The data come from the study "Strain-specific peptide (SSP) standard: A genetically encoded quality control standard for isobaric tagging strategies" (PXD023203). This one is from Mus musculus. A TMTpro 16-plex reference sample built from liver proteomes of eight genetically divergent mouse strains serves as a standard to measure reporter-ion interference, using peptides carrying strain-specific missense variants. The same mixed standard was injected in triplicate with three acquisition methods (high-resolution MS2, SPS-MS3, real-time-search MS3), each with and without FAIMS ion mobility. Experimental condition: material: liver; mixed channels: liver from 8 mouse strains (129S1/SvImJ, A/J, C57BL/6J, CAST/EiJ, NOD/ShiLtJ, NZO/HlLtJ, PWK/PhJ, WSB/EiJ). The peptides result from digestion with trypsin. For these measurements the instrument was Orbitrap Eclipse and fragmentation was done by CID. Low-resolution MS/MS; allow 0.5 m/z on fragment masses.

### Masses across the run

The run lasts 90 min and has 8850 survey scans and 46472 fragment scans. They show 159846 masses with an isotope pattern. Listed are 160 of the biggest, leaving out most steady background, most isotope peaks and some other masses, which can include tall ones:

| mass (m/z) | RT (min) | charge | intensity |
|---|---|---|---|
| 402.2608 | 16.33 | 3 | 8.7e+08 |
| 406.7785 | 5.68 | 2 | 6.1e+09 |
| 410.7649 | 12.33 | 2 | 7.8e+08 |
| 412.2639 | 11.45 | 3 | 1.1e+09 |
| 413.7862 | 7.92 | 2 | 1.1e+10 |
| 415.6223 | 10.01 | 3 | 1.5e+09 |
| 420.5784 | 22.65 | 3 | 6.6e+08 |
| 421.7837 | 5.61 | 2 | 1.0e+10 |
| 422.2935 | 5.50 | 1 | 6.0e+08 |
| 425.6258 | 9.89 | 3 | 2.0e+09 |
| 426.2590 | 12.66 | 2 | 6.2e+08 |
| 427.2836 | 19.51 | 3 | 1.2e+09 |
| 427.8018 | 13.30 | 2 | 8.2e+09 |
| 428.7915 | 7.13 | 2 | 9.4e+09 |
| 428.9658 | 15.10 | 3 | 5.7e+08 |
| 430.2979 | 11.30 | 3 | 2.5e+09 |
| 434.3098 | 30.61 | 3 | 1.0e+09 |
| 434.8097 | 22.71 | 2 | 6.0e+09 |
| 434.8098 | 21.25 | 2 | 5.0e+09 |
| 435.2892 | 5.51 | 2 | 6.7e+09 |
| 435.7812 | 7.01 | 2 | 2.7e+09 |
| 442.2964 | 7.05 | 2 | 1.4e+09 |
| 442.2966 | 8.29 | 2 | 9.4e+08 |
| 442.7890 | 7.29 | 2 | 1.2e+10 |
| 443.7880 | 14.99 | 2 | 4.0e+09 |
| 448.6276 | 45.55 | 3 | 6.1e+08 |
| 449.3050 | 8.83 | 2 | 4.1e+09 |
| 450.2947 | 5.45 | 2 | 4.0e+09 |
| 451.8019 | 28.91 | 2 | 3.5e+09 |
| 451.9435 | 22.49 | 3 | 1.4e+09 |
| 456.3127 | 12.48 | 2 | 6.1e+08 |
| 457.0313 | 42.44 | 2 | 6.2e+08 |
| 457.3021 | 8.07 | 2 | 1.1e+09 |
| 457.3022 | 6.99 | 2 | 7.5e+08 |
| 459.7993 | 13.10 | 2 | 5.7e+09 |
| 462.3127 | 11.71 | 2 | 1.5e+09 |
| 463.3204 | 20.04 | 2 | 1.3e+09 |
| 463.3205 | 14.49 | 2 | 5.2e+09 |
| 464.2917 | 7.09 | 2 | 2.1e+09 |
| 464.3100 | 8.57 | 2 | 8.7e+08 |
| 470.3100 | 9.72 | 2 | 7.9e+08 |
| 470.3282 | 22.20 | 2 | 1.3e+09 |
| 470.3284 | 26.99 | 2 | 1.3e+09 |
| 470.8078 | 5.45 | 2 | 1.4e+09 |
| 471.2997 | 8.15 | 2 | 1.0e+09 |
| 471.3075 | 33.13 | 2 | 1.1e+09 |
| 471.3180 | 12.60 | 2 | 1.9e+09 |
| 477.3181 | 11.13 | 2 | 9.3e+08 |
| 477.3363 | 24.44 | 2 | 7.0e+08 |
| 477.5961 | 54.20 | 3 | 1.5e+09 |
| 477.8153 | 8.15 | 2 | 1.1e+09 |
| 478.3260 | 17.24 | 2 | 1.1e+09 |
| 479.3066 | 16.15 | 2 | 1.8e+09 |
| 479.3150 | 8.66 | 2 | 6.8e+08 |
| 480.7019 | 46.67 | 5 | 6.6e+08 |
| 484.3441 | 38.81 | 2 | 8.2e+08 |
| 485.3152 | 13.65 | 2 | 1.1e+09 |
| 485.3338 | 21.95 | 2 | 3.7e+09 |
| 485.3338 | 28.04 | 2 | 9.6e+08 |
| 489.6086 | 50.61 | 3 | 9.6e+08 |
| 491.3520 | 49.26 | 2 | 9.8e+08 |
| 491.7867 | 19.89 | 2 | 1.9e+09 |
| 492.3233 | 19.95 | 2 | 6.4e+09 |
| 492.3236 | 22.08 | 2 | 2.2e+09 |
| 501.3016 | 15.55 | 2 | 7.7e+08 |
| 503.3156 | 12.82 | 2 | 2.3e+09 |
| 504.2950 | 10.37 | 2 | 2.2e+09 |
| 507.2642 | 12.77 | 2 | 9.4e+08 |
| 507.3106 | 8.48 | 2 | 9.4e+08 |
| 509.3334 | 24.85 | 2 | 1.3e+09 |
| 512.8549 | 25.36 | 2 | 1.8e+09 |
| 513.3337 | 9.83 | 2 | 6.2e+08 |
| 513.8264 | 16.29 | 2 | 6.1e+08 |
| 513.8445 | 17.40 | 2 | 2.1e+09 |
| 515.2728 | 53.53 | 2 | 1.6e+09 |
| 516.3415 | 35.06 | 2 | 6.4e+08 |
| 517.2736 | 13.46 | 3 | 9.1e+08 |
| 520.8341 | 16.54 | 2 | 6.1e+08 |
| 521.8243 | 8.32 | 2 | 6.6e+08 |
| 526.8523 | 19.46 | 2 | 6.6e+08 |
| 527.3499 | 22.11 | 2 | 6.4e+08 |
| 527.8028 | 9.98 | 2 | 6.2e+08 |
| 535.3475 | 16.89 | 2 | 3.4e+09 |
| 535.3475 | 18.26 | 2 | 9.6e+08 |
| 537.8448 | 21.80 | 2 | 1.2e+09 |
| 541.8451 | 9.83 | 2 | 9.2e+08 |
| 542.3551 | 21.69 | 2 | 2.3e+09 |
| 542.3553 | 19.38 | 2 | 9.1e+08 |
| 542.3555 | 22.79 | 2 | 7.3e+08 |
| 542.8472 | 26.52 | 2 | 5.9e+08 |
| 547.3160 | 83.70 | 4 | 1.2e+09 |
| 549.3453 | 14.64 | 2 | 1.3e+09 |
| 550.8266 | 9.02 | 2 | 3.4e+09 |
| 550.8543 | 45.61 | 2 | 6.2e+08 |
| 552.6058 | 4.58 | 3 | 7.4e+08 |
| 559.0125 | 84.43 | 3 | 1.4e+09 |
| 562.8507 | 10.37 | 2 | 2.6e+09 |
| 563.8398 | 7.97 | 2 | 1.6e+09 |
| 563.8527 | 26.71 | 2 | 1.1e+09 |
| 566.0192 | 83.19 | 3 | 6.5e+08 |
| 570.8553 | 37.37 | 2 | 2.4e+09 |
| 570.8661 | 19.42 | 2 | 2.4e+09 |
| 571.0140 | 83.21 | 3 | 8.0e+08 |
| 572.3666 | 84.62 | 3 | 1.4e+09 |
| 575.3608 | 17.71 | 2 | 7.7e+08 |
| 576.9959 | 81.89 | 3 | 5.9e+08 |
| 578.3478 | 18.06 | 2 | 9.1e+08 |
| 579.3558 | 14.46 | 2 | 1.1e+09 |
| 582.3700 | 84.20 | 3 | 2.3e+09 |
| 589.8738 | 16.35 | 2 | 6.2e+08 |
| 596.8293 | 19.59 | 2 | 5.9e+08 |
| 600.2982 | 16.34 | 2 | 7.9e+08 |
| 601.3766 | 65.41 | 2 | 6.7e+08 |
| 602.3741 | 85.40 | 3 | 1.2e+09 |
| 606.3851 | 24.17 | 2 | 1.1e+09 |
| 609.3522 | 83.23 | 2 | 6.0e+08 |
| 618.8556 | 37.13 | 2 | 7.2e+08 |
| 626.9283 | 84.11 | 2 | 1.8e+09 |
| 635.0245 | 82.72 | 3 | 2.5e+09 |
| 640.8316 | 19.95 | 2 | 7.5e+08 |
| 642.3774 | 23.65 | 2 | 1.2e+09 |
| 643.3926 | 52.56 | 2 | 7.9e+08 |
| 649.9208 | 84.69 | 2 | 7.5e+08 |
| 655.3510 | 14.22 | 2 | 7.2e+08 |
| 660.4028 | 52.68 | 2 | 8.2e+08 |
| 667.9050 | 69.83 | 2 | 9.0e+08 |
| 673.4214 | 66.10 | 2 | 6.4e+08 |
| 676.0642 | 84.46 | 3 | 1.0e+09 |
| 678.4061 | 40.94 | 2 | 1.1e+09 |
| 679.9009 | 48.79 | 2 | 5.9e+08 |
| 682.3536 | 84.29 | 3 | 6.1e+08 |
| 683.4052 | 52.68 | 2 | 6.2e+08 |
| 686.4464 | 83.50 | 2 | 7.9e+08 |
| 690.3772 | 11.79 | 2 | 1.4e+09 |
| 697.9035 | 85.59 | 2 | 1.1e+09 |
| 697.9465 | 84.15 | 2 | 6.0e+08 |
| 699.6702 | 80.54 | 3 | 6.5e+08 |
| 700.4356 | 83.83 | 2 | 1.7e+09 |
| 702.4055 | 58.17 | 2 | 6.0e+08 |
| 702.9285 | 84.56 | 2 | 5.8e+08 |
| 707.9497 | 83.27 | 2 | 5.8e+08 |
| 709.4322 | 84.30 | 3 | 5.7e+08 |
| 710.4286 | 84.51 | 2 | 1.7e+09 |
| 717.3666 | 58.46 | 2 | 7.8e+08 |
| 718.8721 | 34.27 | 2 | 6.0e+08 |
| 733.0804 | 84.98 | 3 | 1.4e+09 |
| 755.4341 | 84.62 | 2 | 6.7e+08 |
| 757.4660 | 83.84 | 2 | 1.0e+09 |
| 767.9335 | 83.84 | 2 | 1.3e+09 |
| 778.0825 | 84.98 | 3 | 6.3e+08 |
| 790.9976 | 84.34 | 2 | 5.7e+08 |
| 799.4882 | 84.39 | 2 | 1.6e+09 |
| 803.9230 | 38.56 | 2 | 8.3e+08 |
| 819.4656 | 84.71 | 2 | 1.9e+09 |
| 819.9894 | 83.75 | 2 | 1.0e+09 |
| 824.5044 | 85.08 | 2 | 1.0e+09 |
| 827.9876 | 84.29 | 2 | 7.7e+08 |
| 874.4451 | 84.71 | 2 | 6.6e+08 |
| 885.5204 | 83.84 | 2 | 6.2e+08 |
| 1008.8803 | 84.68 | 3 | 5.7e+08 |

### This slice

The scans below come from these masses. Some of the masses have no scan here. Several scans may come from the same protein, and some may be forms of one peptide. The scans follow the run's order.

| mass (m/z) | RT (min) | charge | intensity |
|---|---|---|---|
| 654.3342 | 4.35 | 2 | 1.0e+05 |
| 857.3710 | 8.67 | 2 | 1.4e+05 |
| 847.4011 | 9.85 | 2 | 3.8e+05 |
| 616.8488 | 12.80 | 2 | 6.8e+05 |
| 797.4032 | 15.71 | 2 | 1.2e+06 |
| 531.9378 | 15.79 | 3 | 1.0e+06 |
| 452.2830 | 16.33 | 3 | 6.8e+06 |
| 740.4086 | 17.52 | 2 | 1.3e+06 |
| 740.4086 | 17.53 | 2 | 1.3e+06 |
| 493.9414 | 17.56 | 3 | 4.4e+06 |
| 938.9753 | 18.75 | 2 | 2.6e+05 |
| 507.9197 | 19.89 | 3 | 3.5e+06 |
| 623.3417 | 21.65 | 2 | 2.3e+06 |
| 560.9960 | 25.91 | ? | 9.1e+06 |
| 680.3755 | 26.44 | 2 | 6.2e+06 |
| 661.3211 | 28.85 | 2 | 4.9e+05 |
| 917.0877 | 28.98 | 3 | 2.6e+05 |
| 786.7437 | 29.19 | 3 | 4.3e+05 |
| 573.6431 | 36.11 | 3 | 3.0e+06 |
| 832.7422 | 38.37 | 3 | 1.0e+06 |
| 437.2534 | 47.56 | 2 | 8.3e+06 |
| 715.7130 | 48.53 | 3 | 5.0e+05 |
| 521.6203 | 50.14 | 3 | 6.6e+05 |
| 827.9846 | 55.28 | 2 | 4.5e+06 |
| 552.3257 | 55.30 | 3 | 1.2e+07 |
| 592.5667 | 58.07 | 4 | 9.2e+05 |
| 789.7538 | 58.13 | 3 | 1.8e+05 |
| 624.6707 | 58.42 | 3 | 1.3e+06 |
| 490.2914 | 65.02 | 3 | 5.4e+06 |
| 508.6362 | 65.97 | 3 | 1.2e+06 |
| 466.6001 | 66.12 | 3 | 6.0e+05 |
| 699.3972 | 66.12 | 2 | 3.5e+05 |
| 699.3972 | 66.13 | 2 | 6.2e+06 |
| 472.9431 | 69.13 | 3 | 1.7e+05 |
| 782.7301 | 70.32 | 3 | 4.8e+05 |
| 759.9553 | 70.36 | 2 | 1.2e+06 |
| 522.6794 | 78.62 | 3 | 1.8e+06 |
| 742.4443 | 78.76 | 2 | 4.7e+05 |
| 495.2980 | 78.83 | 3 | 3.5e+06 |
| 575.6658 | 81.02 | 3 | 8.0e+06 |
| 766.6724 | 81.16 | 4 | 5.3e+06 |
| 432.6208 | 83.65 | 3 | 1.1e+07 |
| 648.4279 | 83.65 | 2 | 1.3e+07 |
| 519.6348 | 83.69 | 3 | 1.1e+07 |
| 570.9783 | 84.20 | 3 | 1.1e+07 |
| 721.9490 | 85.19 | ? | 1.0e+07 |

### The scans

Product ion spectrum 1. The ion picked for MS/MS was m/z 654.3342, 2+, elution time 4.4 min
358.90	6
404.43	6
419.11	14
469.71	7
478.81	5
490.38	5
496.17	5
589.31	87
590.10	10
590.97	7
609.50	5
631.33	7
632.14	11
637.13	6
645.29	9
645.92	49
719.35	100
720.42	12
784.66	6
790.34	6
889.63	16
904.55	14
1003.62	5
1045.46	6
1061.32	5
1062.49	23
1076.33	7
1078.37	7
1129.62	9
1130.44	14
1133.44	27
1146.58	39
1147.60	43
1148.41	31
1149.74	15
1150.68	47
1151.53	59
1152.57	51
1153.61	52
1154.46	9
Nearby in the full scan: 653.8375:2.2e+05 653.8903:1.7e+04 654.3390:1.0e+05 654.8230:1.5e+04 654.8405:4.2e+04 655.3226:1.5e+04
What each peak is: b_4 at 719.35, y_6 at 589.31, b_9 at 1133.44, b_8 at 1062.49, y_9 at 889.63, b_6 at 904.55, b_1 at 419.11, b_4+i at 720.42, p-H2O²⁺ at 645.29, b_8-NH3 at 1045.46, y_4 at 404.43, b_5 at 790.34, b_2 at 490.38
Shortlist:
- (tmtpro)-NANDANSAAR [99%]
From: Dual E2 ubiquitin-conjugating enzyme/E3 ubiquitin-protein ligase BIRC6 (Birc6, O88738)

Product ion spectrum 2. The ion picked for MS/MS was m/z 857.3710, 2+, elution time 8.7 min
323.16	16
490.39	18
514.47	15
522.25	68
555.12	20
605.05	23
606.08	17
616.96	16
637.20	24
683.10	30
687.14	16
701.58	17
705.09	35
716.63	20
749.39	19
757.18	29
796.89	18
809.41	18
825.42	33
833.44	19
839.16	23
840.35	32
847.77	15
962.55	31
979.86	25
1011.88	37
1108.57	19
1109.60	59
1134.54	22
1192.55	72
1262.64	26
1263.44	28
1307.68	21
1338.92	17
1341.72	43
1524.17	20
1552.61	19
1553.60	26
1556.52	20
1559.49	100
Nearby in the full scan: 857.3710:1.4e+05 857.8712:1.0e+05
What each peak is: b_10 at 1192.55, y_4 at 522.25, y_10 at 1109.60, b_8 at 962.55, y_12-H2O at 1263.44, y_5 at 637.20, b_11 at 1307.68, y_10²⁺ at 555.12, y_7-H2O at 833.44, b_6 at 749.39, b_3 at 490.39
Shortlist:
- (tmtpro)-AGGDSGNVDDDCER [99%]
From: Ubiquitin carboxyl-terminal hydrolase 47 (Usp47, Q8BY87)

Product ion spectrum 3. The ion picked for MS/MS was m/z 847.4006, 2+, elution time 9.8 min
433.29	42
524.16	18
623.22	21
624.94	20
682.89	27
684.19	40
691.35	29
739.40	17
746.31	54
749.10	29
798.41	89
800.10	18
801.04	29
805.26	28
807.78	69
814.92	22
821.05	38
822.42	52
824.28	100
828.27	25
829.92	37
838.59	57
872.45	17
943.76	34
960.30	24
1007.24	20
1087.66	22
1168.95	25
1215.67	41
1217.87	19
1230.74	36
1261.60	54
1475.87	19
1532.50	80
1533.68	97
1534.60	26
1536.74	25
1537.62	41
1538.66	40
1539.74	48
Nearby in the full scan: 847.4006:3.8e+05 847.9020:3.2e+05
What each peak is: p-H2O²⁺ at 838.59, y_13 at 1261.60, b_6 at 822.42, b_1 at 433.29, b_6-NH3 at 805.26, y_11 at 1087.66, y_8 at 872.45, y_7-H2O at 739.40
Shortlist:
- (tmtpro)-QSSGASS(fo)SSFSSSR [15%]
- (tmtpro)-QSSGASSS(fo)SFSSSR [5%]
- (tmtpro)-QSSGASSSSFSS(fo)SR [5%]
- (tmtpro)-QSSGASSSSFS(fo)SSR [5%]
- something unlisted [70%]
Same sequence; the site is what is uncertain.
From: ATP-dependent RNA helicase DDX3X (Ddx3x, Q62167), if the peptide is right

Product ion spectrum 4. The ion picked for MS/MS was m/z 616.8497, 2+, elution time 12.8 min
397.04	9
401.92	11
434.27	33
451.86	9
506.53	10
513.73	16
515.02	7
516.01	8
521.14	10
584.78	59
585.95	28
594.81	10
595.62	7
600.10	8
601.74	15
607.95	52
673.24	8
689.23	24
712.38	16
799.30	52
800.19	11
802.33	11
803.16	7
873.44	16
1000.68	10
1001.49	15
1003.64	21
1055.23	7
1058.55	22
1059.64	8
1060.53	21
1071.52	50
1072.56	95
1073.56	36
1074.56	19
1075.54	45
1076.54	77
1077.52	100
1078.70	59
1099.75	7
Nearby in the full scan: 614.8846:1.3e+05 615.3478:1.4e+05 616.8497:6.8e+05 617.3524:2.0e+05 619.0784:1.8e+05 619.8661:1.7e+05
What each peak is: y_8 at 799.30, p-H2O²⁺ at 607.95, b_1 at 434.27, b_4 at 689.23, b_8 at 1058.55, b_6 at 873.44, y_7 at 712.38, b_7 at 1001.49, b_5 at 802.33, y_8+i at 800.19, b_2 at 521.14, b_8+i at 1059.64, b_3-H2O at 600.10, b_5+i at 803.16
Shortlist:
- (tmtpro)-ESPAIAQGR [99%]
From: Histidine--tRNA ligase, mitochondrial (Hars2, Q99KK9)

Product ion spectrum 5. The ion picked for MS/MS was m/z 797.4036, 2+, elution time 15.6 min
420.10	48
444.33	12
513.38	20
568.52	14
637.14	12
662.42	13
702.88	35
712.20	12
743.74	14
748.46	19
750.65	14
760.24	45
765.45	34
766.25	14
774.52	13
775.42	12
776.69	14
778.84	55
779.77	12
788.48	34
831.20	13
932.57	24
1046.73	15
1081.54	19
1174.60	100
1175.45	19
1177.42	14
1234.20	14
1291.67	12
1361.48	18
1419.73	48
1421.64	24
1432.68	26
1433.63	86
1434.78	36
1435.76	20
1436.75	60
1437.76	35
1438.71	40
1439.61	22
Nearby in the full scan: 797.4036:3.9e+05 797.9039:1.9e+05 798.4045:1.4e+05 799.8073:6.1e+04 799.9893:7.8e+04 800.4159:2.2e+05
What each peak is: y_10 at 1174.60, b_10 at 1419.73, b_1 at 420.10, y_6 at 760.24, p-H2O²⁺ at 788.48, y_8 at 932.57, y_4 at 513.38, b_7 at 1081.54, y_10+i at 1175.45, y_9 at 1046.73, b_3 at 662.42, b_9 at 1291.67
Shortlist:
- (tmtpro)-DQNTAC(cam)SPLQR [99%]
From: Dihydropyrimidine dehydrogenase [NADP(+)] (Dpyd, Q8CHR6)

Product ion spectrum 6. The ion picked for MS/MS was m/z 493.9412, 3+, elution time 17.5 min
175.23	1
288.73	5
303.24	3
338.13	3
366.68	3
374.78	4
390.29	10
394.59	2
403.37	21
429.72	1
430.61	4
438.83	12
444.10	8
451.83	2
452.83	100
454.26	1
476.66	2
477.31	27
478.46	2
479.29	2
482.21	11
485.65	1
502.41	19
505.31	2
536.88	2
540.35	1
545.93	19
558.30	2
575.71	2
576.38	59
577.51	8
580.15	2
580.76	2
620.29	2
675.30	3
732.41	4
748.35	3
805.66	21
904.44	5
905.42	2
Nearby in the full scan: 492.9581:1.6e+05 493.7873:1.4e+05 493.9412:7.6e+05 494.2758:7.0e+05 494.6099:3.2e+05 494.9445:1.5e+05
What each peak is: b_6²⁺ at 452.83, y_5 at 576.38, y_4 at 477.31, b_5²⁺ at 403.37, b_5 at 805.66, b_7²⁺ at 502.41, b_8²⁺ at 545.93, y_3 at 390.29, b_6-H2O²⁺ at 444.10, y_5+i at 577.51, b_6 at 904.44, y_5²⁺ at 288.73, b_4²⁺ at 374.78, y_7 at 732.41, y_2 at 303.24, y_7²⁺ at 366.68, y_6 at 675.30, b_4 at 748.35, y_6²⁺ at 338.13, y_4+i at 478.46, b_3 at 620.29, b_8-H2O²⁺ at 536.88, b_6+i at 905.42
Shortlist:
- (tmtpro)-TVDQGVVSSQR [99%]
From: Glucokinase regulatory protein (Gckr, Q91X44)

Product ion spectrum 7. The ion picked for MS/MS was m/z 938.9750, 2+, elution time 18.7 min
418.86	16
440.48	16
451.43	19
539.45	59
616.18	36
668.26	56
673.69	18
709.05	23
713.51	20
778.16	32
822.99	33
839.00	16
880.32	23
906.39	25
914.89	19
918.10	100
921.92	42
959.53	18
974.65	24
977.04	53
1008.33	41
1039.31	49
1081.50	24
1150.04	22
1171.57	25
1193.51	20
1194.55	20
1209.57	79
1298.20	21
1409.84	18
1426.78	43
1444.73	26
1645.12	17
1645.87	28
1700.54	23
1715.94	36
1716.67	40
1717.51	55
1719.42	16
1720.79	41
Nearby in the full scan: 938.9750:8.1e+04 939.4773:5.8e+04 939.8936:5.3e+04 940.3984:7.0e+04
What each peak is: y_7 at 1209.57, b_2 at 539.45, b_3 at 668.26, b_6 at 1039.31, b_9 at 1426.78, b_5-H2O at 906.39, y_6 at 1081.50, y_1 at 451.43, y_9 at 1409.84, a_1 at 440.48
Shortlist:
- (tmtpro)-YAEQQDEEEK(tmtpro) [99%]
From: ATP-dependent RNA helicase DHX29 (Dhx29, Q6PGC1)

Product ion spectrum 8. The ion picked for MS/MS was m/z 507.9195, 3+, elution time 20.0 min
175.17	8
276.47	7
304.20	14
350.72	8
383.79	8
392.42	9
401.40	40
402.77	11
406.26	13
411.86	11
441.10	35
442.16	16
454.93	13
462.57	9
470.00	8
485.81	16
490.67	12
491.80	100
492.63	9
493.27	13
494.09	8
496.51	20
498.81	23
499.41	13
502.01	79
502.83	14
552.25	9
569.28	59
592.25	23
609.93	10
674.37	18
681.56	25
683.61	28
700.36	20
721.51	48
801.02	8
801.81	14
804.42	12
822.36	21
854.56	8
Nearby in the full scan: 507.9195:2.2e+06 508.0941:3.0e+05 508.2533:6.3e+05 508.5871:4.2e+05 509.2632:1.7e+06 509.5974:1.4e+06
What each peak is: p-H2O³⁺ at 502.01, y_4 at 569.28, b_3 at 721.51, y_6²⁺ at 401.40, y_3 at 441.10, b_2 at 592.25, b_4 at 822.36, y_5 at 700.36, b_8²⁺ at 674.37, y_2 at 304.20, b_1 at 406.26, b_4-H2O at 804.42, b_4-H2O²⁺ at 402.77, b_4²⁺ at 411.86, b_7²⁺ at 609.93, y_1 at 175.17, y_5²⁺ at 350.72
Shortlist:
- (tmtpro)-TWETMQHER [99%]
From: Gasdermin-D (Gsdmd, Q9D8T2)

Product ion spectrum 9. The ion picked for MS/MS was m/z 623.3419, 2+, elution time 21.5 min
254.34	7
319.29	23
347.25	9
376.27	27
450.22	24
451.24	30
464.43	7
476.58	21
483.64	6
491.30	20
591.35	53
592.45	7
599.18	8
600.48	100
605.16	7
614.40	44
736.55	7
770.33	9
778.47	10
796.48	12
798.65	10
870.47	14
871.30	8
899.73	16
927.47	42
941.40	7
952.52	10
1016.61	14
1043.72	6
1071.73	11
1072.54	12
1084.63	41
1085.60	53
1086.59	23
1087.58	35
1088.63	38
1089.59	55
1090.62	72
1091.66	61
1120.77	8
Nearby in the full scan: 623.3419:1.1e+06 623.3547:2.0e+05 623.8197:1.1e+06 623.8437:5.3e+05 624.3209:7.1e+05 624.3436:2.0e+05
What each peak is: p-H2O²⁺ at 614.40, b_6 at 927.47, b_1 at 376.27, y_3 at 319.29, b_2 at 491.30, y_8 at 870.47, b_8 at 1071.73, y_8+i at 871.30, a_8 at 1043.72
Shortlist:
- (tmtpro)-AS(fo)PPLEGSR [35%]
- something unlisted [65%]
From: Epoxide hydrolase 1 (Ephx1, Q9D379), if the peptide is right

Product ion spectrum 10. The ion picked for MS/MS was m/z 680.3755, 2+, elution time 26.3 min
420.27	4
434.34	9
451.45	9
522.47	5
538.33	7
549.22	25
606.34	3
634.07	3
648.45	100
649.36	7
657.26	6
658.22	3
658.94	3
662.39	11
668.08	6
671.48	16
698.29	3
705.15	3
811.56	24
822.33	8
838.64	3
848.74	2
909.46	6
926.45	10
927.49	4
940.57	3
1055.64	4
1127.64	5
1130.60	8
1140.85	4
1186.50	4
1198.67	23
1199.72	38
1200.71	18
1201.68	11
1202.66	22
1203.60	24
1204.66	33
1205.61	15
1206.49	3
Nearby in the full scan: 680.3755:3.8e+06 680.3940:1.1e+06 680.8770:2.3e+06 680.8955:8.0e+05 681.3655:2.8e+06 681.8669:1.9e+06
What each peak is: b_2 at 549.22, y_5 at 811.56, p-H2O²⁺ at 671.48, y_6 at 926.45, b_1 at 434.34, y_1 at 451.45, b_5 at 822.33, y_2 at 538.33, y_6+i at 927.49
Shortlist:
- (tmtpro)-EDAMASK(tmtpro) [80%]
- something unlisted [20%]
From: Sphingomyelin phosphodiesterase 5 (Smpd5, D6MZJ6), if the peptide is right

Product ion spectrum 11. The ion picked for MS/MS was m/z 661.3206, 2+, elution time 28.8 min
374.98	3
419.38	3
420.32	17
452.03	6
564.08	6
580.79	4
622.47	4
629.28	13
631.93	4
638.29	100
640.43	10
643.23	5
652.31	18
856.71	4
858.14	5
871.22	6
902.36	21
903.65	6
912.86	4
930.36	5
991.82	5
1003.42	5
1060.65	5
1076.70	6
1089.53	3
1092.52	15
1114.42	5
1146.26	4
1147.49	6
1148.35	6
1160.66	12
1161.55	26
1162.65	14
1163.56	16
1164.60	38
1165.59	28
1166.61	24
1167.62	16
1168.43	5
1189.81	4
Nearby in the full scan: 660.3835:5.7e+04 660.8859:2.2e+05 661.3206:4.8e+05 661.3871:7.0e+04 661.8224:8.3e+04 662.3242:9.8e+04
What each peak is: y_8 at 902.36, p-H2O²⁺ at 652.31, b_1 at 420.32, b_8 at 1147.49, y_5-NH3 at 564.08, b_7 at 1060.65, b_6 at 1003.42
Shortlist:
- (tmtpro)-DAYSS(fo)FGSR [25%]
- (tmtpro)-DAYS(fo)SFGSR [5%]
- something unlisted [70%]
Same sequence; the site is what is uncertain.
From: ATP-dependent RNA helicase DDX3X (Ddx3x, Q62167) (or a close relative), if the peptide is right

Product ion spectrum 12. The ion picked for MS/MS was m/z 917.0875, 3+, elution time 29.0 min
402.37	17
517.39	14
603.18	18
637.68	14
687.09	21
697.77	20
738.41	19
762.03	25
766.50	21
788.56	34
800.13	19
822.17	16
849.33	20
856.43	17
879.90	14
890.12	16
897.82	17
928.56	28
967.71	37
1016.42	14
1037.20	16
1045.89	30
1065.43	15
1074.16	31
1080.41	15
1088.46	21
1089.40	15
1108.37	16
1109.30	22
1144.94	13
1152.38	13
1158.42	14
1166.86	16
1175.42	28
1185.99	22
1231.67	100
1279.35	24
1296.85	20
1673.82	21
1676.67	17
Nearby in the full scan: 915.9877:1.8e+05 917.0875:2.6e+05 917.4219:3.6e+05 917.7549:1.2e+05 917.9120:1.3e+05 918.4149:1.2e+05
What each peak is: y_7 at 788.56, b_17²⁺ at 1074.16, b_16²⁺ at 1045.89, b_21-H2O²⁺ at 1279.35, b_11²⁺ at 766.50, y_5 at 603.18, y_3 at 402.37, b_12-H2O²⁺ at 822.17, b_7 at 1016.42
Shortlist:
- (tmtpro)-NGPLNESQEEEEDGEQGSNLNR [90%]
From: Serine/threonine-protein kinase TAO3 (Taok3, Q8BYC6)

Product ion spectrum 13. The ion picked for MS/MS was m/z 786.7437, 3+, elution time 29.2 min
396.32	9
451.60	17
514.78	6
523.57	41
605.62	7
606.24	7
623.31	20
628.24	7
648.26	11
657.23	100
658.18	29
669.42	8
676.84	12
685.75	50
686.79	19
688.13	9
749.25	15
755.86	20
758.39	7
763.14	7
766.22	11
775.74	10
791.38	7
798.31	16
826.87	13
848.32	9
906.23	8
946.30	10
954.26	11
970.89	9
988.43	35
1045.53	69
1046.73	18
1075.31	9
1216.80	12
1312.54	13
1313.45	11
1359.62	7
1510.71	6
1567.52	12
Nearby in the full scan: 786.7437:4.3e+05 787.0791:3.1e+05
What each peak is: y_11²⁺ or b_11²⁺ at 657.23, b_8 at 1045.53, y_12²⁺ at 685.75, b_7 at 988.43, b_13²⁺ at 755.86, y_3 at 623.31, b_8+i at 1046.73, y_14²⁺ at 798.31, y_15²⁺ at 826.87, b_11 at 1312.54, b_14 at 1567.52, y_12-H2O²⁺ at 676.84, y_10 at 1216.80, b_18²⁺ at 954.26, b_11+i at 1313.45, y_5²⁺ at 396.32, y_18²⁺ at 970.89, y_6 at 848.32, b_5 at 763.14, y_3-NH3 at 606.24, b_10²⁺ at 628.24, y_5 at 791.38, b_13 at 1510.71
Shortlist:
- (tmtpro)-NGETGPQGPP(ox)GPTGPAGDK(tmtpro) [70%]
- something unlisted [30%]
From: Collagen alpha-1(III) chain (Col3a1, P08121), if the peptide is right

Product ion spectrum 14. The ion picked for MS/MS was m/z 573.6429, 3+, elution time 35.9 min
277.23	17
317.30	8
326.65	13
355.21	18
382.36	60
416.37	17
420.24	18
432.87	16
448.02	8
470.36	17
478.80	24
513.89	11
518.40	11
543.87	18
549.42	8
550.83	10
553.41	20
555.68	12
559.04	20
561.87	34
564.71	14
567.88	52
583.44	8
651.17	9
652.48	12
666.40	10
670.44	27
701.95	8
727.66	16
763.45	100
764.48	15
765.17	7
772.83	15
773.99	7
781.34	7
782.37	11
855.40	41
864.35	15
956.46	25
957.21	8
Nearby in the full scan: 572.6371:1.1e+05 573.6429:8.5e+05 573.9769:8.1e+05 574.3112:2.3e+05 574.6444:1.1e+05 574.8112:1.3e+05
What each peak is: y_7 at 763.45, y_7²⁺ at 382.36, p-H2O³⁺ at 567.88, b_5 at 855.40, b_3 at 670.44, b_6 at 956.46, b_6²⁺ at 478.80, y_5 at 553.41, b_1 at 420.24, y_4 at 416.37, y_5²⁺ at 277.23, y_8²⁺ at 432.87, y_7+i at 764.48, y_8 at 864.35, b_12²⁺ at 772.83, b_9²⁺ at 652.48, b_7-H2O²⁺ at 518.40, y_6 at 666.40, b_2 at 583.44, y_3 at 317.30, b_10²⁺ at 701.95
Shortlist:
- (tmtpro)-DYSGQTPLHVAAR [99%]
From: 60 kDa lysophospholipase (Aspg, A0JNU3)

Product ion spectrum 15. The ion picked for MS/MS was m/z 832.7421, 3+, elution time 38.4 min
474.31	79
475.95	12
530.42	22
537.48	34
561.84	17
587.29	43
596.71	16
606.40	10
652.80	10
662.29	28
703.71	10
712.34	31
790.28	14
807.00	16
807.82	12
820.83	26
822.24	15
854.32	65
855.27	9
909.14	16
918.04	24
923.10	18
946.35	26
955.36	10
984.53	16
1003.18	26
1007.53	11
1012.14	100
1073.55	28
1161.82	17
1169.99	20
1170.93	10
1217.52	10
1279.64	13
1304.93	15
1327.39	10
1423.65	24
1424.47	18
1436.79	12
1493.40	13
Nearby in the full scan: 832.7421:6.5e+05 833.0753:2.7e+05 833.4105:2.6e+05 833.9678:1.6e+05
What each peak is: b_20²⁺ at 1012.14, y_4 at 474.31, b_17²⁺ or b_7 at 854.32, b_4 at 587.29, y_10²⁺ at 537.48, b_14²⁺ at 712.34, y_10 at 1073.55, y_6 at 662.29, b_19²⁺ or y_20-H2O²⁺ at 946.35, b_20-H2O²⁺ at 1003.18, b_14 at 1423.65, b_18²⁺ at 918.04, b_3 at 530.42, b_14+i at 1424.47, b_23²⁺ at 1161.82, b_18-H2O²⁺ at 909.14, y_17²⁺ at 822.24, y_7 at 790.28, b_12 at 1279.64, y_13²⁺ at 652.80, y_20²⁺ at 955.36, y_12 at 1217.52
Shortlist:
- (tmtpro)-GPAGPP(ox)GPP(ox)GASGSP(ox)GLQGMP(ox)GER [35%]
- something unlisted [65%]
From: Collagen alpha-1(III) chain (Col3a1, P08121), if the peptide is right

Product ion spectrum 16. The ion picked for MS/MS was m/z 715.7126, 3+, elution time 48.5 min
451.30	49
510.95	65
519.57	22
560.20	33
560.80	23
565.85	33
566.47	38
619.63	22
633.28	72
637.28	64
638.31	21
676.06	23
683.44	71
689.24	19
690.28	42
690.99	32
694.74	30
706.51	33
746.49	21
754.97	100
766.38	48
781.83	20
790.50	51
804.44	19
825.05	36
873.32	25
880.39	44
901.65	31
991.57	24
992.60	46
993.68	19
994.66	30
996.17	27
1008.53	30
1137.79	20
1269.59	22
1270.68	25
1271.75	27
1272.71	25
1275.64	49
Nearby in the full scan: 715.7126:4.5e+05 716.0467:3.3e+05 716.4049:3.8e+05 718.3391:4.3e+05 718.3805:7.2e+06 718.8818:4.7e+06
What each peak is: b_11²⁺ at 754.97, b_9²⁺ at 633.28, b_7-H2O²⁺ at 510.95, y_3 at 637.28, b_12²⁺ or b_5 at 790.50, y_1 at 451.30, y_4 at 766.38, y_5 at 880.39, b_10²⁺ at 690.28, y_2 at 566.47, y_6 at 1008.53, y_6-NH3 at 991.57, b_7²⁺ at 519.57, y_3+i at 638.31, b_12-NH3²⁺ or b_12-H2O²⁺ at 781.83, b_8 at 1137.79
Shortlist:
- (tmtpro)-AHYGGFTVQNEAS(fo)K(tmtpro) [90%]
From: Fibrinogen beta chain (Fgb, Q8K0E8)

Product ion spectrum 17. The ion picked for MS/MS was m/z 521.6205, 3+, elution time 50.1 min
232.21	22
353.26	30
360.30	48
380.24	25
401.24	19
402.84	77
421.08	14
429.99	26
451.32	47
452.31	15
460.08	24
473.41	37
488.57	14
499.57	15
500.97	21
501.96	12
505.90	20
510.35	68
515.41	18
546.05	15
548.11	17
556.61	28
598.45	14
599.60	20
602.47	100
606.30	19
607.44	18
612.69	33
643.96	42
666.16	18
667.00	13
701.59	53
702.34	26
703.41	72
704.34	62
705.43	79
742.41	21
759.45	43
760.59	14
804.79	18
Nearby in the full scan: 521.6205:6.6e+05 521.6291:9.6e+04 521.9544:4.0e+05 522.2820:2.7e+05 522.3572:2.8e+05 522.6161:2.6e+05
What each peak is: b_9²⁺ at 602.47, b_4 at 705.43, y_3 at 360.30, b_6-H2O²⁺ at 451.32, y_7 at 759.45, y_4 at 473.41, y_8²⁺ at 429.99, y_7²⁺ at 380.24, y_2 at 232.21, y_7-NH3 at 742.41, b_3 at 606.30, b_8²⁺ at 546.05, y_7+i at 760.59
Shortlist:
- (tmtpro)-VSDVVDGNIQGR [99%]
From: Gasdermin-D (Gsdmd, Q9D8T2)

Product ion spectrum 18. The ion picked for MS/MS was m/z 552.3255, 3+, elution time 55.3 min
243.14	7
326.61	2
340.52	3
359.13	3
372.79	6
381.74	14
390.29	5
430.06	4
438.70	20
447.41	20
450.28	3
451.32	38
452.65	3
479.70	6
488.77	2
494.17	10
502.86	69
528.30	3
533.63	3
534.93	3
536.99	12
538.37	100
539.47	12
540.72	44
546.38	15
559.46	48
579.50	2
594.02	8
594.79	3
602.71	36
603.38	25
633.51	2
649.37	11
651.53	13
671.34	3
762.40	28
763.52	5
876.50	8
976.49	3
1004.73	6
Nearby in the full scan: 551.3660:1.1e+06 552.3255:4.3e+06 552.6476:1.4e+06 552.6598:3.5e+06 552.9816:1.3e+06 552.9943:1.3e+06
What each peak is: y_2 at 538.37, b_6²⁺ at 502.86, b_7²⁺ at 559.46, y_1 at 451.32, b_8²⁺ at 602.71, b_4 at 762.40, y_5²⁺ at 447.41, p-H2O³⁺ at 546.38, y_3 at 651.53, y_2+i at 539.47, b_3 at 649.37, b_5 at 876.50, b_8-H2O²⁺ at 594.02, b_4-H2O²⁺ at 372.79, y_4²⁺ at 390.29, b_4+i at 763.52, y_3-H2O at 633.51
Shortlist:
- (tmtpro)-ENTLNQLSK(tmtpro) [99%]
From: Ras GTPase-activating-like protein IQGAP2 (Iqgap2, Q3UQ44)

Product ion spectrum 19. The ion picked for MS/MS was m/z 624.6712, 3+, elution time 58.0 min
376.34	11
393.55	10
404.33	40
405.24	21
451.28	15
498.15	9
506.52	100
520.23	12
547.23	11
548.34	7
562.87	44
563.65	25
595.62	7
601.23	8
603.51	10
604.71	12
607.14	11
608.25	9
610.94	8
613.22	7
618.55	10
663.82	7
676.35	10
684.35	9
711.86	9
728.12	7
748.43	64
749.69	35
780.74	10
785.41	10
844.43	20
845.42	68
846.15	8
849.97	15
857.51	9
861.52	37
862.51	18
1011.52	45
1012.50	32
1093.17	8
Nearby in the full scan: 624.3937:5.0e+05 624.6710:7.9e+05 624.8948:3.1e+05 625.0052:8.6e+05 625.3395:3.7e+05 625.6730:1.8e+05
What each peak is: y_8²⁺ at 506.52, b_4 at 748.43, y_8 at 1011.52, y_9²⁺ at 562.87, b_5 at 861.52, y_8+i at 1012.50, b_5-NH3 at 844.43, b_5+i at 862.51, b_2 at 520.23, y_4 at 547.23, y_6 at 785.41, y_6²⁺ at 393.55, y_12-NH3²⁺ or y_12-H2O²⁺ at 711.86, y_5 at 684.35, b_3-H2O at 601.23, b_9²⁺ at 663.82
Shortlist:
- (tmtpro)-QSVELPETHQMLR [99%]
From: Short-chain specific acyl-CoA dehydrogenase, mitochondrial (Acads, Q07417)

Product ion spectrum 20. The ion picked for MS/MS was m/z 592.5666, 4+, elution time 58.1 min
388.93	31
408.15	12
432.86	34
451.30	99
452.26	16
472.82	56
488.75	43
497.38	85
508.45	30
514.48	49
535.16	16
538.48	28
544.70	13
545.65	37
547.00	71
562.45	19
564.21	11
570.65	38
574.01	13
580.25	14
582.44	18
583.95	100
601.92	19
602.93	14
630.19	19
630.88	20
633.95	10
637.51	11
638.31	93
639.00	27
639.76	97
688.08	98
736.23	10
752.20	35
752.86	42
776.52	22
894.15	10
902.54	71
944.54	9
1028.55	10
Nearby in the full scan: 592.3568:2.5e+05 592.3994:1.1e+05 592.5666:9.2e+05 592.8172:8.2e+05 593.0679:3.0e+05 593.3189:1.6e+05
What each peak is: y_1 at 451.30, y_9²⁺ or b_10²⁺ at 688.08, b_9²⁺ at 639.76, y_8²⁺ at 638.31, y_5²⁺ or b_6²⁺ at 497.38, b_7²⁺ at 547.00, b_13²⁺ at 902.54, b_11²⁺ or y_10²⁺ at 752.20, y_4²⁺ or b_5²⁺ at 432.86, b_8²⁺ at 582.44, b_2 at 535.16, y_1+i at 452.26, y_11³⁺ at 544.70, y_2 at 564.21, b_4 at 736.23
Shortlist:
- (tmtpro)-TESNQEVANPEHYIK(tmtpro) [99%]
From: Eukaryotic translation initiation factor 4E (Eif4e, P63073)

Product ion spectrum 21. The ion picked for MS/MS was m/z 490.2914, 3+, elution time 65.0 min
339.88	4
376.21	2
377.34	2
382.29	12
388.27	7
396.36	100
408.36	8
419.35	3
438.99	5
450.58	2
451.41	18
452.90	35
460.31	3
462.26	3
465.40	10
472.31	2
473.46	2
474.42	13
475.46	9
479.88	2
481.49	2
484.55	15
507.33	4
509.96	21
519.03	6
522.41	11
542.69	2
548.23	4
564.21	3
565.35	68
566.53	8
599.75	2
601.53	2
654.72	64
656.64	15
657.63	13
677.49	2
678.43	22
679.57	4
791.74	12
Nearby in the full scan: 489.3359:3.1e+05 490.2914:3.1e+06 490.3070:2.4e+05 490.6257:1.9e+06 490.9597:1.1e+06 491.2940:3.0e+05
What each peak is: b_4²⁺ at 396.36, y_2 at 565.35, b_5²⁺ at 452.90, y_3 at 678.43, b_6²⁺ at 509.96, y_1 at 451.41, p-H2O³⁺ at 484.55, y_2+i at 566.53, y_4²⁺ at 408.36, y_3+i at 679.57, b_2 at 507.33, b_1 at 376.21
Shortlist:
- (tmtpro)-AMFHINK(tmtpro) [90%]

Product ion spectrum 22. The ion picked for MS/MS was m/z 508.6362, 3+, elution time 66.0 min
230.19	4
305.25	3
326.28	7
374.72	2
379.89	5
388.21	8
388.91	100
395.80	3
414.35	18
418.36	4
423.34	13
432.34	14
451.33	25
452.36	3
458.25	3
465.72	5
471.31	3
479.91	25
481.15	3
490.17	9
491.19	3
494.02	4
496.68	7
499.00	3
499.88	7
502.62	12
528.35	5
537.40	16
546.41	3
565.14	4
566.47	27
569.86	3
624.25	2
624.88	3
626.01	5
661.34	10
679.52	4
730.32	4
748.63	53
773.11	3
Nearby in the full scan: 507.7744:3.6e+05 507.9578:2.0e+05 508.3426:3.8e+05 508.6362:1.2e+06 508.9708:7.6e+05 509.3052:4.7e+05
What each peak is: y_4²⁺ at 388.91, b_5 at 748.63, y_2 at 566.47, b_7²⁺ at 479.91, y_1 at 451.33, b_6-H2O²⁺ at 414.35, b_8²⁺ at 537.40, y_5²⁺ at 432.34, b_6²⁺ or y_5-H2O²⁺ at 423.34, b_4 at 661.34, y_3 at 679.52, b_1 at 418.36, y_1+i at 452.36
Shortlist:
- (tmtpro)-IDGASPLDK(tmtpro) [99%]
From: Alcohol dehydrogenase 1 (Adh1, P00329)

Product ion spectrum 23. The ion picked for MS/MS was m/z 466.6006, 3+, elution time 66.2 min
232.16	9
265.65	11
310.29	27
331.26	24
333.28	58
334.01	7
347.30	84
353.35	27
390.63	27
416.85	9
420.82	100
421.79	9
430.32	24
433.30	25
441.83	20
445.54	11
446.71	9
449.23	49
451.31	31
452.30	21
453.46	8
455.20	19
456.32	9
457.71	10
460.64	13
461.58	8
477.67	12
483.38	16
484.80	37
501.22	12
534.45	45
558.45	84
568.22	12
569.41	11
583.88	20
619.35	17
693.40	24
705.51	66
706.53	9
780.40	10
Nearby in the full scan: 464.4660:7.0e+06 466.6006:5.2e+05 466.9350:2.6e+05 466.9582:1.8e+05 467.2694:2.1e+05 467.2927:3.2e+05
What each peak is: b_4²⁺ at 420.82, y_6 at 558.45, y_7 at 705.51, b_5²⁺ at 449.23, b_7²⁺ at 534.45, b_6²⁺ at 484.80, y_7²⁺ at 353.35, b_1 at 433.30, y_4 at 430.32, b_3 at 693.40, y_3 at 331.26, b_8²⁺ at 583.88, y_9²⁺ at 483.38, p-H2O³⁺ at 460.64, y_5 at 501.22, y_2 at 232.16, y_7+i at 706.53
Shortlist:
- (tmtpro)-QPYFGAVVGR [99%]
From: Galactose mutarotase (Galm, Q8K157)

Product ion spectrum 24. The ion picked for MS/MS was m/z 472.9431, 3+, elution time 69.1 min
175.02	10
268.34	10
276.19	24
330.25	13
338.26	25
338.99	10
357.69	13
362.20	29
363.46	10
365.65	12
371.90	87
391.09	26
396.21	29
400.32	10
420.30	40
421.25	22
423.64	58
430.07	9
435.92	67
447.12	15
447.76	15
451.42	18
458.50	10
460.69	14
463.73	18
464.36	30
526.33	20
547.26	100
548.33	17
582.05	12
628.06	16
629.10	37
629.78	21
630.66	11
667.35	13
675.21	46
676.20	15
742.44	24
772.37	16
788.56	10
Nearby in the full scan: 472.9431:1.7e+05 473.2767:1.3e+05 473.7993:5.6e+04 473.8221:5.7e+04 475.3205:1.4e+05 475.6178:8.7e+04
What each peak is: y_5 at 547.26, b_5²⁺ at 371.90, b_6²⁺ at 435.92, y_8²⁺ at 423.64, y_6 at 675.21, b_7²⁺ at 464.36, b_1 at 362.20, y_3 at 391.09, y_6²⁺ at 338.26, y_2 at 276.19, b_5 at 742.44, y_5+i at 548.33, y_6+i at 676.20, y_7 at 788.56, y_1 at 175.02
Shortlist:
- (tmtpro)-GIPGLQGVDTR [99%]
From: Multifunctional protein CAD (Cad, B2RQC6)

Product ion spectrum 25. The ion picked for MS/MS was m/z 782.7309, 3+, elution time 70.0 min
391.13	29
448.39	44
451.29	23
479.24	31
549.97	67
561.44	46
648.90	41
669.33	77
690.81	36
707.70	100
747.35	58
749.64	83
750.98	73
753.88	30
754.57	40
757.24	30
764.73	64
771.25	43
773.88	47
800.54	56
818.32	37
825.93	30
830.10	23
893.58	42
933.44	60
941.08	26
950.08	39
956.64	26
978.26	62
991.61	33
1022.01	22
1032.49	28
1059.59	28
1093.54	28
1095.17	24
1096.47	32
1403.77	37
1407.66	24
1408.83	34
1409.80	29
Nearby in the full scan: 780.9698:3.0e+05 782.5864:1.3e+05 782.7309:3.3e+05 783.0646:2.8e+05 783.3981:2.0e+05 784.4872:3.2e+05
What each peak is: b_12²⁺ at 707.70, b_13²⁺ at 764.73, y_20²⁺ at 978.26, y_9 at 933.44, y_7 at 747.35, b_14²⁺ at 800.54, y_5 at 561.44, y_4 at 448.39, b_16²⁺ at 893.58, b_11-H2O²⁺ at 648.90, b_17²⁺ at 950.08, y_8 at 818.32, b_2 at 479.24, y_3 at 391.13, y_10 at 1032.49, b_17-H2O²⁺ at 941.08, a_2 at 451.29, b_19²⁺ at 1022.01
Shortlist:
- (tmtpro)-SSPPPLSGASEVDAGELGSER [99%]
From: Protein C-mannosyl-transferase DPY19L1 (Dpy19l1, A6X919)

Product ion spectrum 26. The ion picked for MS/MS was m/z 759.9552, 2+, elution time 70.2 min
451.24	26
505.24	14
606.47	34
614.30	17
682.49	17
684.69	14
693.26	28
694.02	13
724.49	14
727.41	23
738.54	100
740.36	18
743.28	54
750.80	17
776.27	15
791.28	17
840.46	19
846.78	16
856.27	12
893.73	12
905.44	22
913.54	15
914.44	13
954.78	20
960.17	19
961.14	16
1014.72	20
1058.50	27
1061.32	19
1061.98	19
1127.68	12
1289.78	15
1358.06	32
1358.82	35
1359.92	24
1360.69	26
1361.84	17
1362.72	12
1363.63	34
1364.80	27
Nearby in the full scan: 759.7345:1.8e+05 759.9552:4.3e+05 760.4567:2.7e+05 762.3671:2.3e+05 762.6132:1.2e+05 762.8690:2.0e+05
What each peak is: y_3 at 743.28, b_3 at 606.47, y_1 at 451.24, b_6 at 905.44, y_2 at 614.30, p-H2O²⁺ at 750.80, y_5 at 913.54, b_5 at 776.27, b_2 at 505.24, y_7 at 1127.68
Shortlist:
- (tmtpro)-SLTGIEYK(tmtpro) [90%]

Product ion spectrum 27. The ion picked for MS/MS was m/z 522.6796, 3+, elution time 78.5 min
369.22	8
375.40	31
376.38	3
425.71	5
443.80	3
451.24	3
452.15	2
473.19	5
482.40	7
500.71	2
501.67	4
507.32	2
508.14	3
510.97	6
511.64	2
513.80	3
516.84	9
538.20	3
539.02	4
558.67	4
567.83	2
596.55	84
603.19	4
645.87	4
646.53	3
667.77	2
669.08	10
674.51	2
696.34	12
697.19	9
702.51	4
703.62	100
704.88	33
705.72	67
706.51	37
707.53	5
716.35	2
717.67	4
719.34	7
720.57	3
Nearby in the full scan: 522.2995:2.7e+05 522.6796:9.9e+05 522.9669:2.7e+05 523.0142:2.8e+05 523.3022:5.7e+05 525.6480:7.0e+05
What each peak is: b_5²⁺ at 596.55, y_3 at 375.40, b_7²⁺ at 696.34, p-H2O³⁺ at 516.84, y_3+i at 376.38, y_6 at 716.35
Shortlist:
- (tmtpro)-K(tmtpro)LIIDVTR [99%]
From: Ras GTPase-activating-like protein IQGAP2 (Iqgap2, Q3UQ44)

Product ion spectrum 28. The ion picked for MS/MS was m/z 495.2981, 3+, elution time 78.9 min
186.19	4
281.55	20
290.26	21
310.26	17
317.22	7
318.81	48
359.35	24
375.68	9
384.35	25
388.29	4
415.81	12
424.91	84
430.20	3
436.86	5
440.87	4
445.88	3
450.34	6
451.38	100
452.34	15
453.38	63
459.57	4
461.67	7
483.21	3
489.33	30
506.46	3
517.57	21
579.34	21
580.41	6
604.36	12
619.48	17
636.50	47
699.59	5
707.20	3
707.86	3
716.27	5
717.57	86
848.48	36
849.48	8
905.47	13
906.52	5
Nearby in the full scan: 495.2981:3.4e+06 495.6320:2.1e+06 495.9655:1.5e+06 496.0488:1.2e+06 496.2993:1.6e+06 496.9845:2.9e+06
What each peak is: y_1 at 451.38, b_4 at 717.57, b_5²⁺ at 424.91, b_6²⁺ at 453.38, y_3²⁺ at 318.81, y_3 at 636.50, b_5 at 848.48, p-H2O³⁺ at 489.33, y_4²⁺ at 384.35, b_4²⁺ at 359.35, y_2²⁺ at 290.26, y_2 at 579.34, b_7²⁺ at 517.57, y_1+i at 452.34, b_6 at 905.47, b_3 at 604.36, b_5-H2O²⁺ at 415.81, y_4-NH3²⁺ or y_4-H2O²⁺ at 375.68, b_5+i at 849.48, y_2+i at 580.41, b_6+i at 906.52, y_5²⁺ at 440.87
Shortlist:
- (tmtpro)-VAELMGQK(tmtpro) [99%]
From: Dihydropyrimidine dehydrogenase [NADP(+)] (Dpyd, Q8CHR6)

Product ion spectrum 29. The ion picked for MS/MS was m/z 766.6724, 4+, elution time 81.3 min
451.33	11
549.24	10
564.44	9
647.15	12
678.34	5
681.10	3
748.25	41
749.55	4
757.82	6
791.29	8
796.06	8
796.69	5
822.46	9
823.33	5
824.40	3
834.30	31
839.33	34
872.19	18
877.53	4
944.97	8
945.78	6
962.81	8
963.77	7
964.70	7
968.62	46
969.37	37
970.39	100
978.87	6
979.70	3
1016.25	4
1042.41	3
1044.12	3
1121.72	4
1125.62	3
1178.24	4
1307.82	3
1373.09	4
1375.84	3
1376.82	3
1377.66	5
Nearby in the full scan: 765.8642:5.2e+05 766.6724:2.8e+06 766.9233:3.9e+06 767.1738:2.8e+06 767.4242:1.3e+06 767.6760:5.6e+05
What each peak is: b_11²⁺ at 970.39, b_14³⁺ at 748.25, y_16³⁺ at 839.33, b_16³⁺ at 834.30, b_11³⁺ at 647.15, y_1 at 451.33, b_2 at 549.24, y_4 at 822.46, y_2 at 564.44, y_15³⁺ at 796.06, y_4+i at 823.33, b_3 at 678.34, b_14²⁺ at 1121.72, y_7 at 1125.62
Shortlist:
- (tmtpro)-EDESIRPFK(tmtpro)VETSDEEIK(tmtpro) [99%]
From: Epoxide hydrolase 1 (Ephx1, Q9D379)

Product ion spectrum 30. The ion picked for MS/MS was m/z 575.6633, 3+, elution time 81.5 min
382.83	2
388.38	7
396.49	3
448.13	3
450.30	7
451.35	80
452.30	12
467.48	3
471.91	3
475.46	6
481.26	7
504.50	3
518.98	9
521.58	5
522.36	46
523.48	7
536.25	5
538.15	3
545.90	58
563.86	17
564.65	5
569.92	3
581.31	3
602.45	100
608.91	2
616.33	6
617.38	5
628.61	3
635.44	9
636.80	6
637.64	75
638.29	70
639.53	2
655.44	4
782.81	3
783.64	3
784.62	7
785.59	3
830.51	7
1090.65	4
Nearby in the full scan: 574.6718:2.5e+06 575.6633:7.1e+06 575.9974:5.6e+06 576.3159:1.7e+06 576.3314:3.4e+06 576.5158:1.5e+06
What each peak is: b_8²⁺ at 602.45, y_1 at 451.35, b_9²⁺ at 637.64, b_7²⁺ at 545.90, y_2 at 522.36, y_1+i at 452.30, y_3 at 635.44, b_6²⁺ at 481.26, b_5 at 830.51, y_2+i at 523.48, b_2 at 475.46, b_7 at 1090.65, y_4²⁺ at 382.83
Shortlist:
- (tmtpro)-AVPEEMELAK(tmtpro) [99%]
From: Dihydropyrimidine dehydrogenase [NADP(+)] (Dpyd, Q8CHR6)

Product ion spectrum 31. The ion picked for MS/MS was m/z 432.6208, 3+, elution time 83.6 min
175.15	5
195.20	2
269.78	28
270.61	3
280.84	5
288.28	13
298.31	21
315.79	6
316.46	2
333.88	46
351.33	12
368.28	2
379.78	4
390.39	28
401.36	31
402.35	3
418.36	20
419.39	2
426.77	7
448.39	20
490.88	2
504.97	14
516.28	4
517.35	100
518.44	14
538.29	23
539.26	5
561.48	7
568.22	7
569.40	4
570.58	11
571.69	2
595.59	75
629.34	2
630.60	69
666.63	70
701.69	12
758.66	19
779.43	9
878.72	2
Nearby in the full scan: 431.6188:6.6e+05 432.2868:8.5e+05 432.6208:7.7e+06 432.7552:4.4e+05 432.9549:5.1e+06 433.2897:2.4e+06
What each peak is: b_2 at 517.35, y_5 at 595.59, y_6 at 666.63, b_3 at 630.60, y_6²⁺ at 333.88, y_3 at 401.36, y_4²⁺ at 269.78, y_7²⁺ or a_1 at 390.39, y_4 at 538.29, y_5²⁺ at 298.31, b_1 at 418.36, b_6²⁺ at 448.39, b_5 at 758.66, b_7²⁺ at 504.97, b_2+i at 518.44, y_2 at 288.28, b_4²⁺ at 351.33, b_4 at 701.69, y_7 at 779.43, p-H2O³⁺ at 426.77, b_8²⁺ at 561.48, y_1 at 175.15, y_4+i at 539.26, b_5²⁺ at 379.78, y_3+i at 402.35, b_1+i at 419.39, y_8 at 878.72
Shortlist:
- (tmtpro)-LVIAGHLLR [99%]
From: Short-chain specific acyl-CoA dehydrogenase, mitochondrial (Acads, Q07417)

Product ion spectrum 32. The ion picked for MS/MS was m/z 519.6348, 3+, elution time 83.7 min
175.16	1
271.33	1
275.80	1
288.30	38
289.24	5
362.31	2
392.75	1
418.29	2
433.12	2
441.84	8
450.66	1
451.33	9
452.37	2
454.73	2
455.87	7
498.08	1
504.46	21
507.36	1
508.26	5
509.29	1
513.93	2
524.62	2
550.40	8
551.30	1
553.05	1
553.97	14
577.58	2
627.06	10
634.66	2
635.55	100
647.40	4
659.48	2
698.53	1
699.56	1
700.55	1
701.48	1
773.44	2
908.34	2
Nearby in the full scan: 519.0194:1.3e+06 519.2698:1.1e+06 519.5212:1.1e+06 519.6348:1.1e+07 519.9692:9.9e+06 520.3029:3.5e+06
What each peak is: b_8²⁺ at 635.55, y_2 at 288.30, b_5²⁺ at 455.87, y_5 at 647.40, b_4 at 773.44, b_1 at 418.29
Shortlist:
- (tmtpro)-ILQNHMLDLR [99%]
From: Glucokinase regulatory protein (Gckr, Q91X44)

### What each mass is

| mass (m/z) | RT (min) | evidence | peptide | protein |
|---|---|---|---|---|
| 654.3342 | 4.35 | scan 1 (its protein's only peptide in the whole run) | (tmtpro)-NANDANSAAR | Birc6 (rests on one peptide) |
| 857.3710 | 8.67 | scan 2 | (tmtpro)-AGGDSGNVDDDCER | Usp47 |
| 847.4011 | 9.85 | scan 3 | (tmtpro)-QSSGASS(fo)SSFSSSR (only a guess) | Ddx3x, if the peptide is right |
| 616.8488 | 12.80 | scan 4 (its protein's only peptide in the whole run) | (tmtpro)-ESPAIAQGR | Hars2 (rests on one peptide) |
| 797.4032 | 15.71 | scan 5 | (tmtpro)-DQNTAC(cam)SPLQR | Dpyd |
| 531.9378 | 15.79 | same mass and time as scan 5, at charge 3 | (tmtpro)-DQNTAC(cam)SPLQR | Dpyd |
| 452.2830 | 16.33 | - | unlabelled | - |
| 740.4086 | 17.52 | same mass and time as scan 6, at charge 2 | (tmtpro)-TVDQGVVSSQR | Gckr |
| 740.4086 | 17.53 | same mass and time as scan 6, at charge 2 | (tmtpro)-TVDQGVVSSQR | Gckr |
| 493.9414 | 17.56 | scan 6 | (tmtpro)-TVDQGVVSSQR | Gckr |
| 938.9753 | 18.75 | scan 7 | (tmtpro)-YAEQQDEEEK(tmtpro) | Dhx29 |
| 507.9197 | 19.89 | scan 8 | (tmtpro)-TWETMQHER | Gsdmd |
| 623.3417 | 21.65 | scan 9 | (tmtpro)-AS(fo)PPLEGSR (only a guess) | Ephx1, if the peptide is right |
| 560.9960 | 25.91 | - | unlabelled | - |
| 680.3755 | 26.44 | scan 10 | (tmtpro)-EDAMASK(tmtpro) (uncertain) | Smpd5, if the peptide is right |
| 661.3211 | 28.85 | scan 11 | (tmtpro)-DAYSS(fo)FGSR (only a guess) | Ddx3x (or a close relative), if the peptide is right |
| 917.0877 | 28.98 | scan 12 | (tmtpro)-NGPLNESQEEEEDGEQGSNLNR | Taok3 |
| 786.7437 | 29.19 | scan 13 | (tmtpro)-NGETGPQGPP(ox)GPTGPAGDK(tmtpro) (uncertain) | Col3a1, if the peptide is right |
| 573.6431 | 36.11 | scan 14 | (tmtpro)-DYSGQTPLHVAAR | Aspg |
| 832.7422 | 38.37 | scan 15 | (tmtpro)-GPAGPP(ox)GPP(ox)GASGSP(ox)GLQGMP(ox)GER (only a guess) | Col3a1, if the peptide is right |
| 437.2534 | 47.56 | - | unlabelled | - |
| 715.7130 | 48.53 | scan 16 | (tmtpro)-AHYGGFTVQNEAS(fo)K(tmtpro) | Fgb |
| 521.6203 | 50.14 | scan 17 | (tmtpro)-VSDVVDGNIQGR | Gsdmd |
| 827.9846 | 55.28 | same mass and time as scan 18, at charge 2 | (tmtpro)-ENTLNQLSK(tmtpro) | Iqgap2 |
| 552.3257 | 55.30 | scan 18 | (tmtpro)-ENTLNQLSK(tmtpro) | Iqgap2 |
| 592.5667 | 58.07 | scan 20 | (tmtpro)-TESNQEVANPEHYIK(tmtpro) | Eif4e |
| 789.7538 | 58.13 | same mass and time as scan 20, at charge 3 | (tmtpro)-TESNQEVANPEHYIK(tmtpro) | Eif4e |
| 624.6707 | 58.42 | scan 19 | (tmtpro)-QSVELPETHQMLR | Acads |
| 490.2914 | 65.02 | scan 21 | (tmtpro)-AMFHINK(tmtpro) | - |
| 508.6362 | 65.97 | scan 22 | (tmtpro)-IDGASPLDK(tmtpro) | Adh1 |
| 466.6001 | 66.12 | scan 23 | (tmtpro)-QPYFGAVVGR | Galm |
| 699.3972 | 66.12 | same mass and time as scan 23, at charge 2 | (tmtpro)-QPYFGAVVGR | Galm |
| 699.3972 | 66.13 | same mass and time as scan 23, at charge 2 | (tmtpro)-QPYFGAVVGR | Galm |
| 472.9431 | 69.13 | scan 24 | (tmtpro)-GIPGLQGVDTR | Cad |
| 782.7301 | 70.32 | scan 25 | (tmtpro)-SSPPPLSGASEVDAGELGSER | Dpy19l1 |
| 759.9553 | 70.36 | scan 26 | (tmtpro)-SLTGIEYK(tmtpro) | - |
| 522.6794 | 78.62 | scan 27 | (tmtpro)-K(tmtpro)LIIDVTR | Iqgap2 |
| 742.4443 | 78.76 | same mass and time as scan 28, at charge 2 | (tmtpro)-VAELMGQK(tmtpro) | Dpyd |
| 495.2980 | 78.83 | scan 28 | (tmtpro)-VAELMGQK(tmtpro) | Dpyd |
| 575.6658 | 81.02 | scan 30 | (tmtpro)-AVPEEMELAK(tmtpro) | Dpyd |
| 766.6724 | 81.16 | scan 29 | (tmtpro)-EDESIRPFK(tmtpro)VETSDEEIK(tmtpro) | Ephx1 |
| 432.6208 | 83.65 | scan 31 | (tmtpro)-LVIAGHLLR | Acads |
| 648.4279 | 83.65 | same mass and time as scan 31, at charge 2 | (tmtpro)-LVIAGHLLR | Acads |
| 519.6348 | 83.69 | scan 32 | (tmtpro)-ILQNHMLDLR | Gckr |
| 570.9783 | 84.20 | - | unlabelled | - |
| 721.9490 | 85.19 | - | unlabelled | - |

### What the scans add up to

- Scans 5, 28 and 30: 3 peptides of Dihydropyrimidine dehydrogenase [NADP(+)] (Dpyd, Q8CHR6). These scans cover residues 372-381, 868-875 and 899-909 of its 1025 residues.
- Scans 6 and 32: 2 peptides of Glucokinase regulatory protein (Gckr, Q91X44). These scans cover residues 280-290 and 500-509 of its 623 residues.
- Scans 8 and 17: 2 peptides of Gasdermin-D (Gsdmd, Q9D8T2). These scans cover residues 83-94 and 130-138 of its 487 residues.
- Scans 18 and 27: 2 peptides of Ras GTPase-activating-like protein IQGAP2 (Iqgap2, Q3UQ44). These scans cover residues 1267-1275 and 1305-1312 of its 1575 residues.
- Scans 19 and 31: 2 peptides of Short-chain specific acyl-CoA dehydrogenase, mitochondrial (Acads, Q07417). These scans cover residues 30-42 and 400-408 of its 412 residues.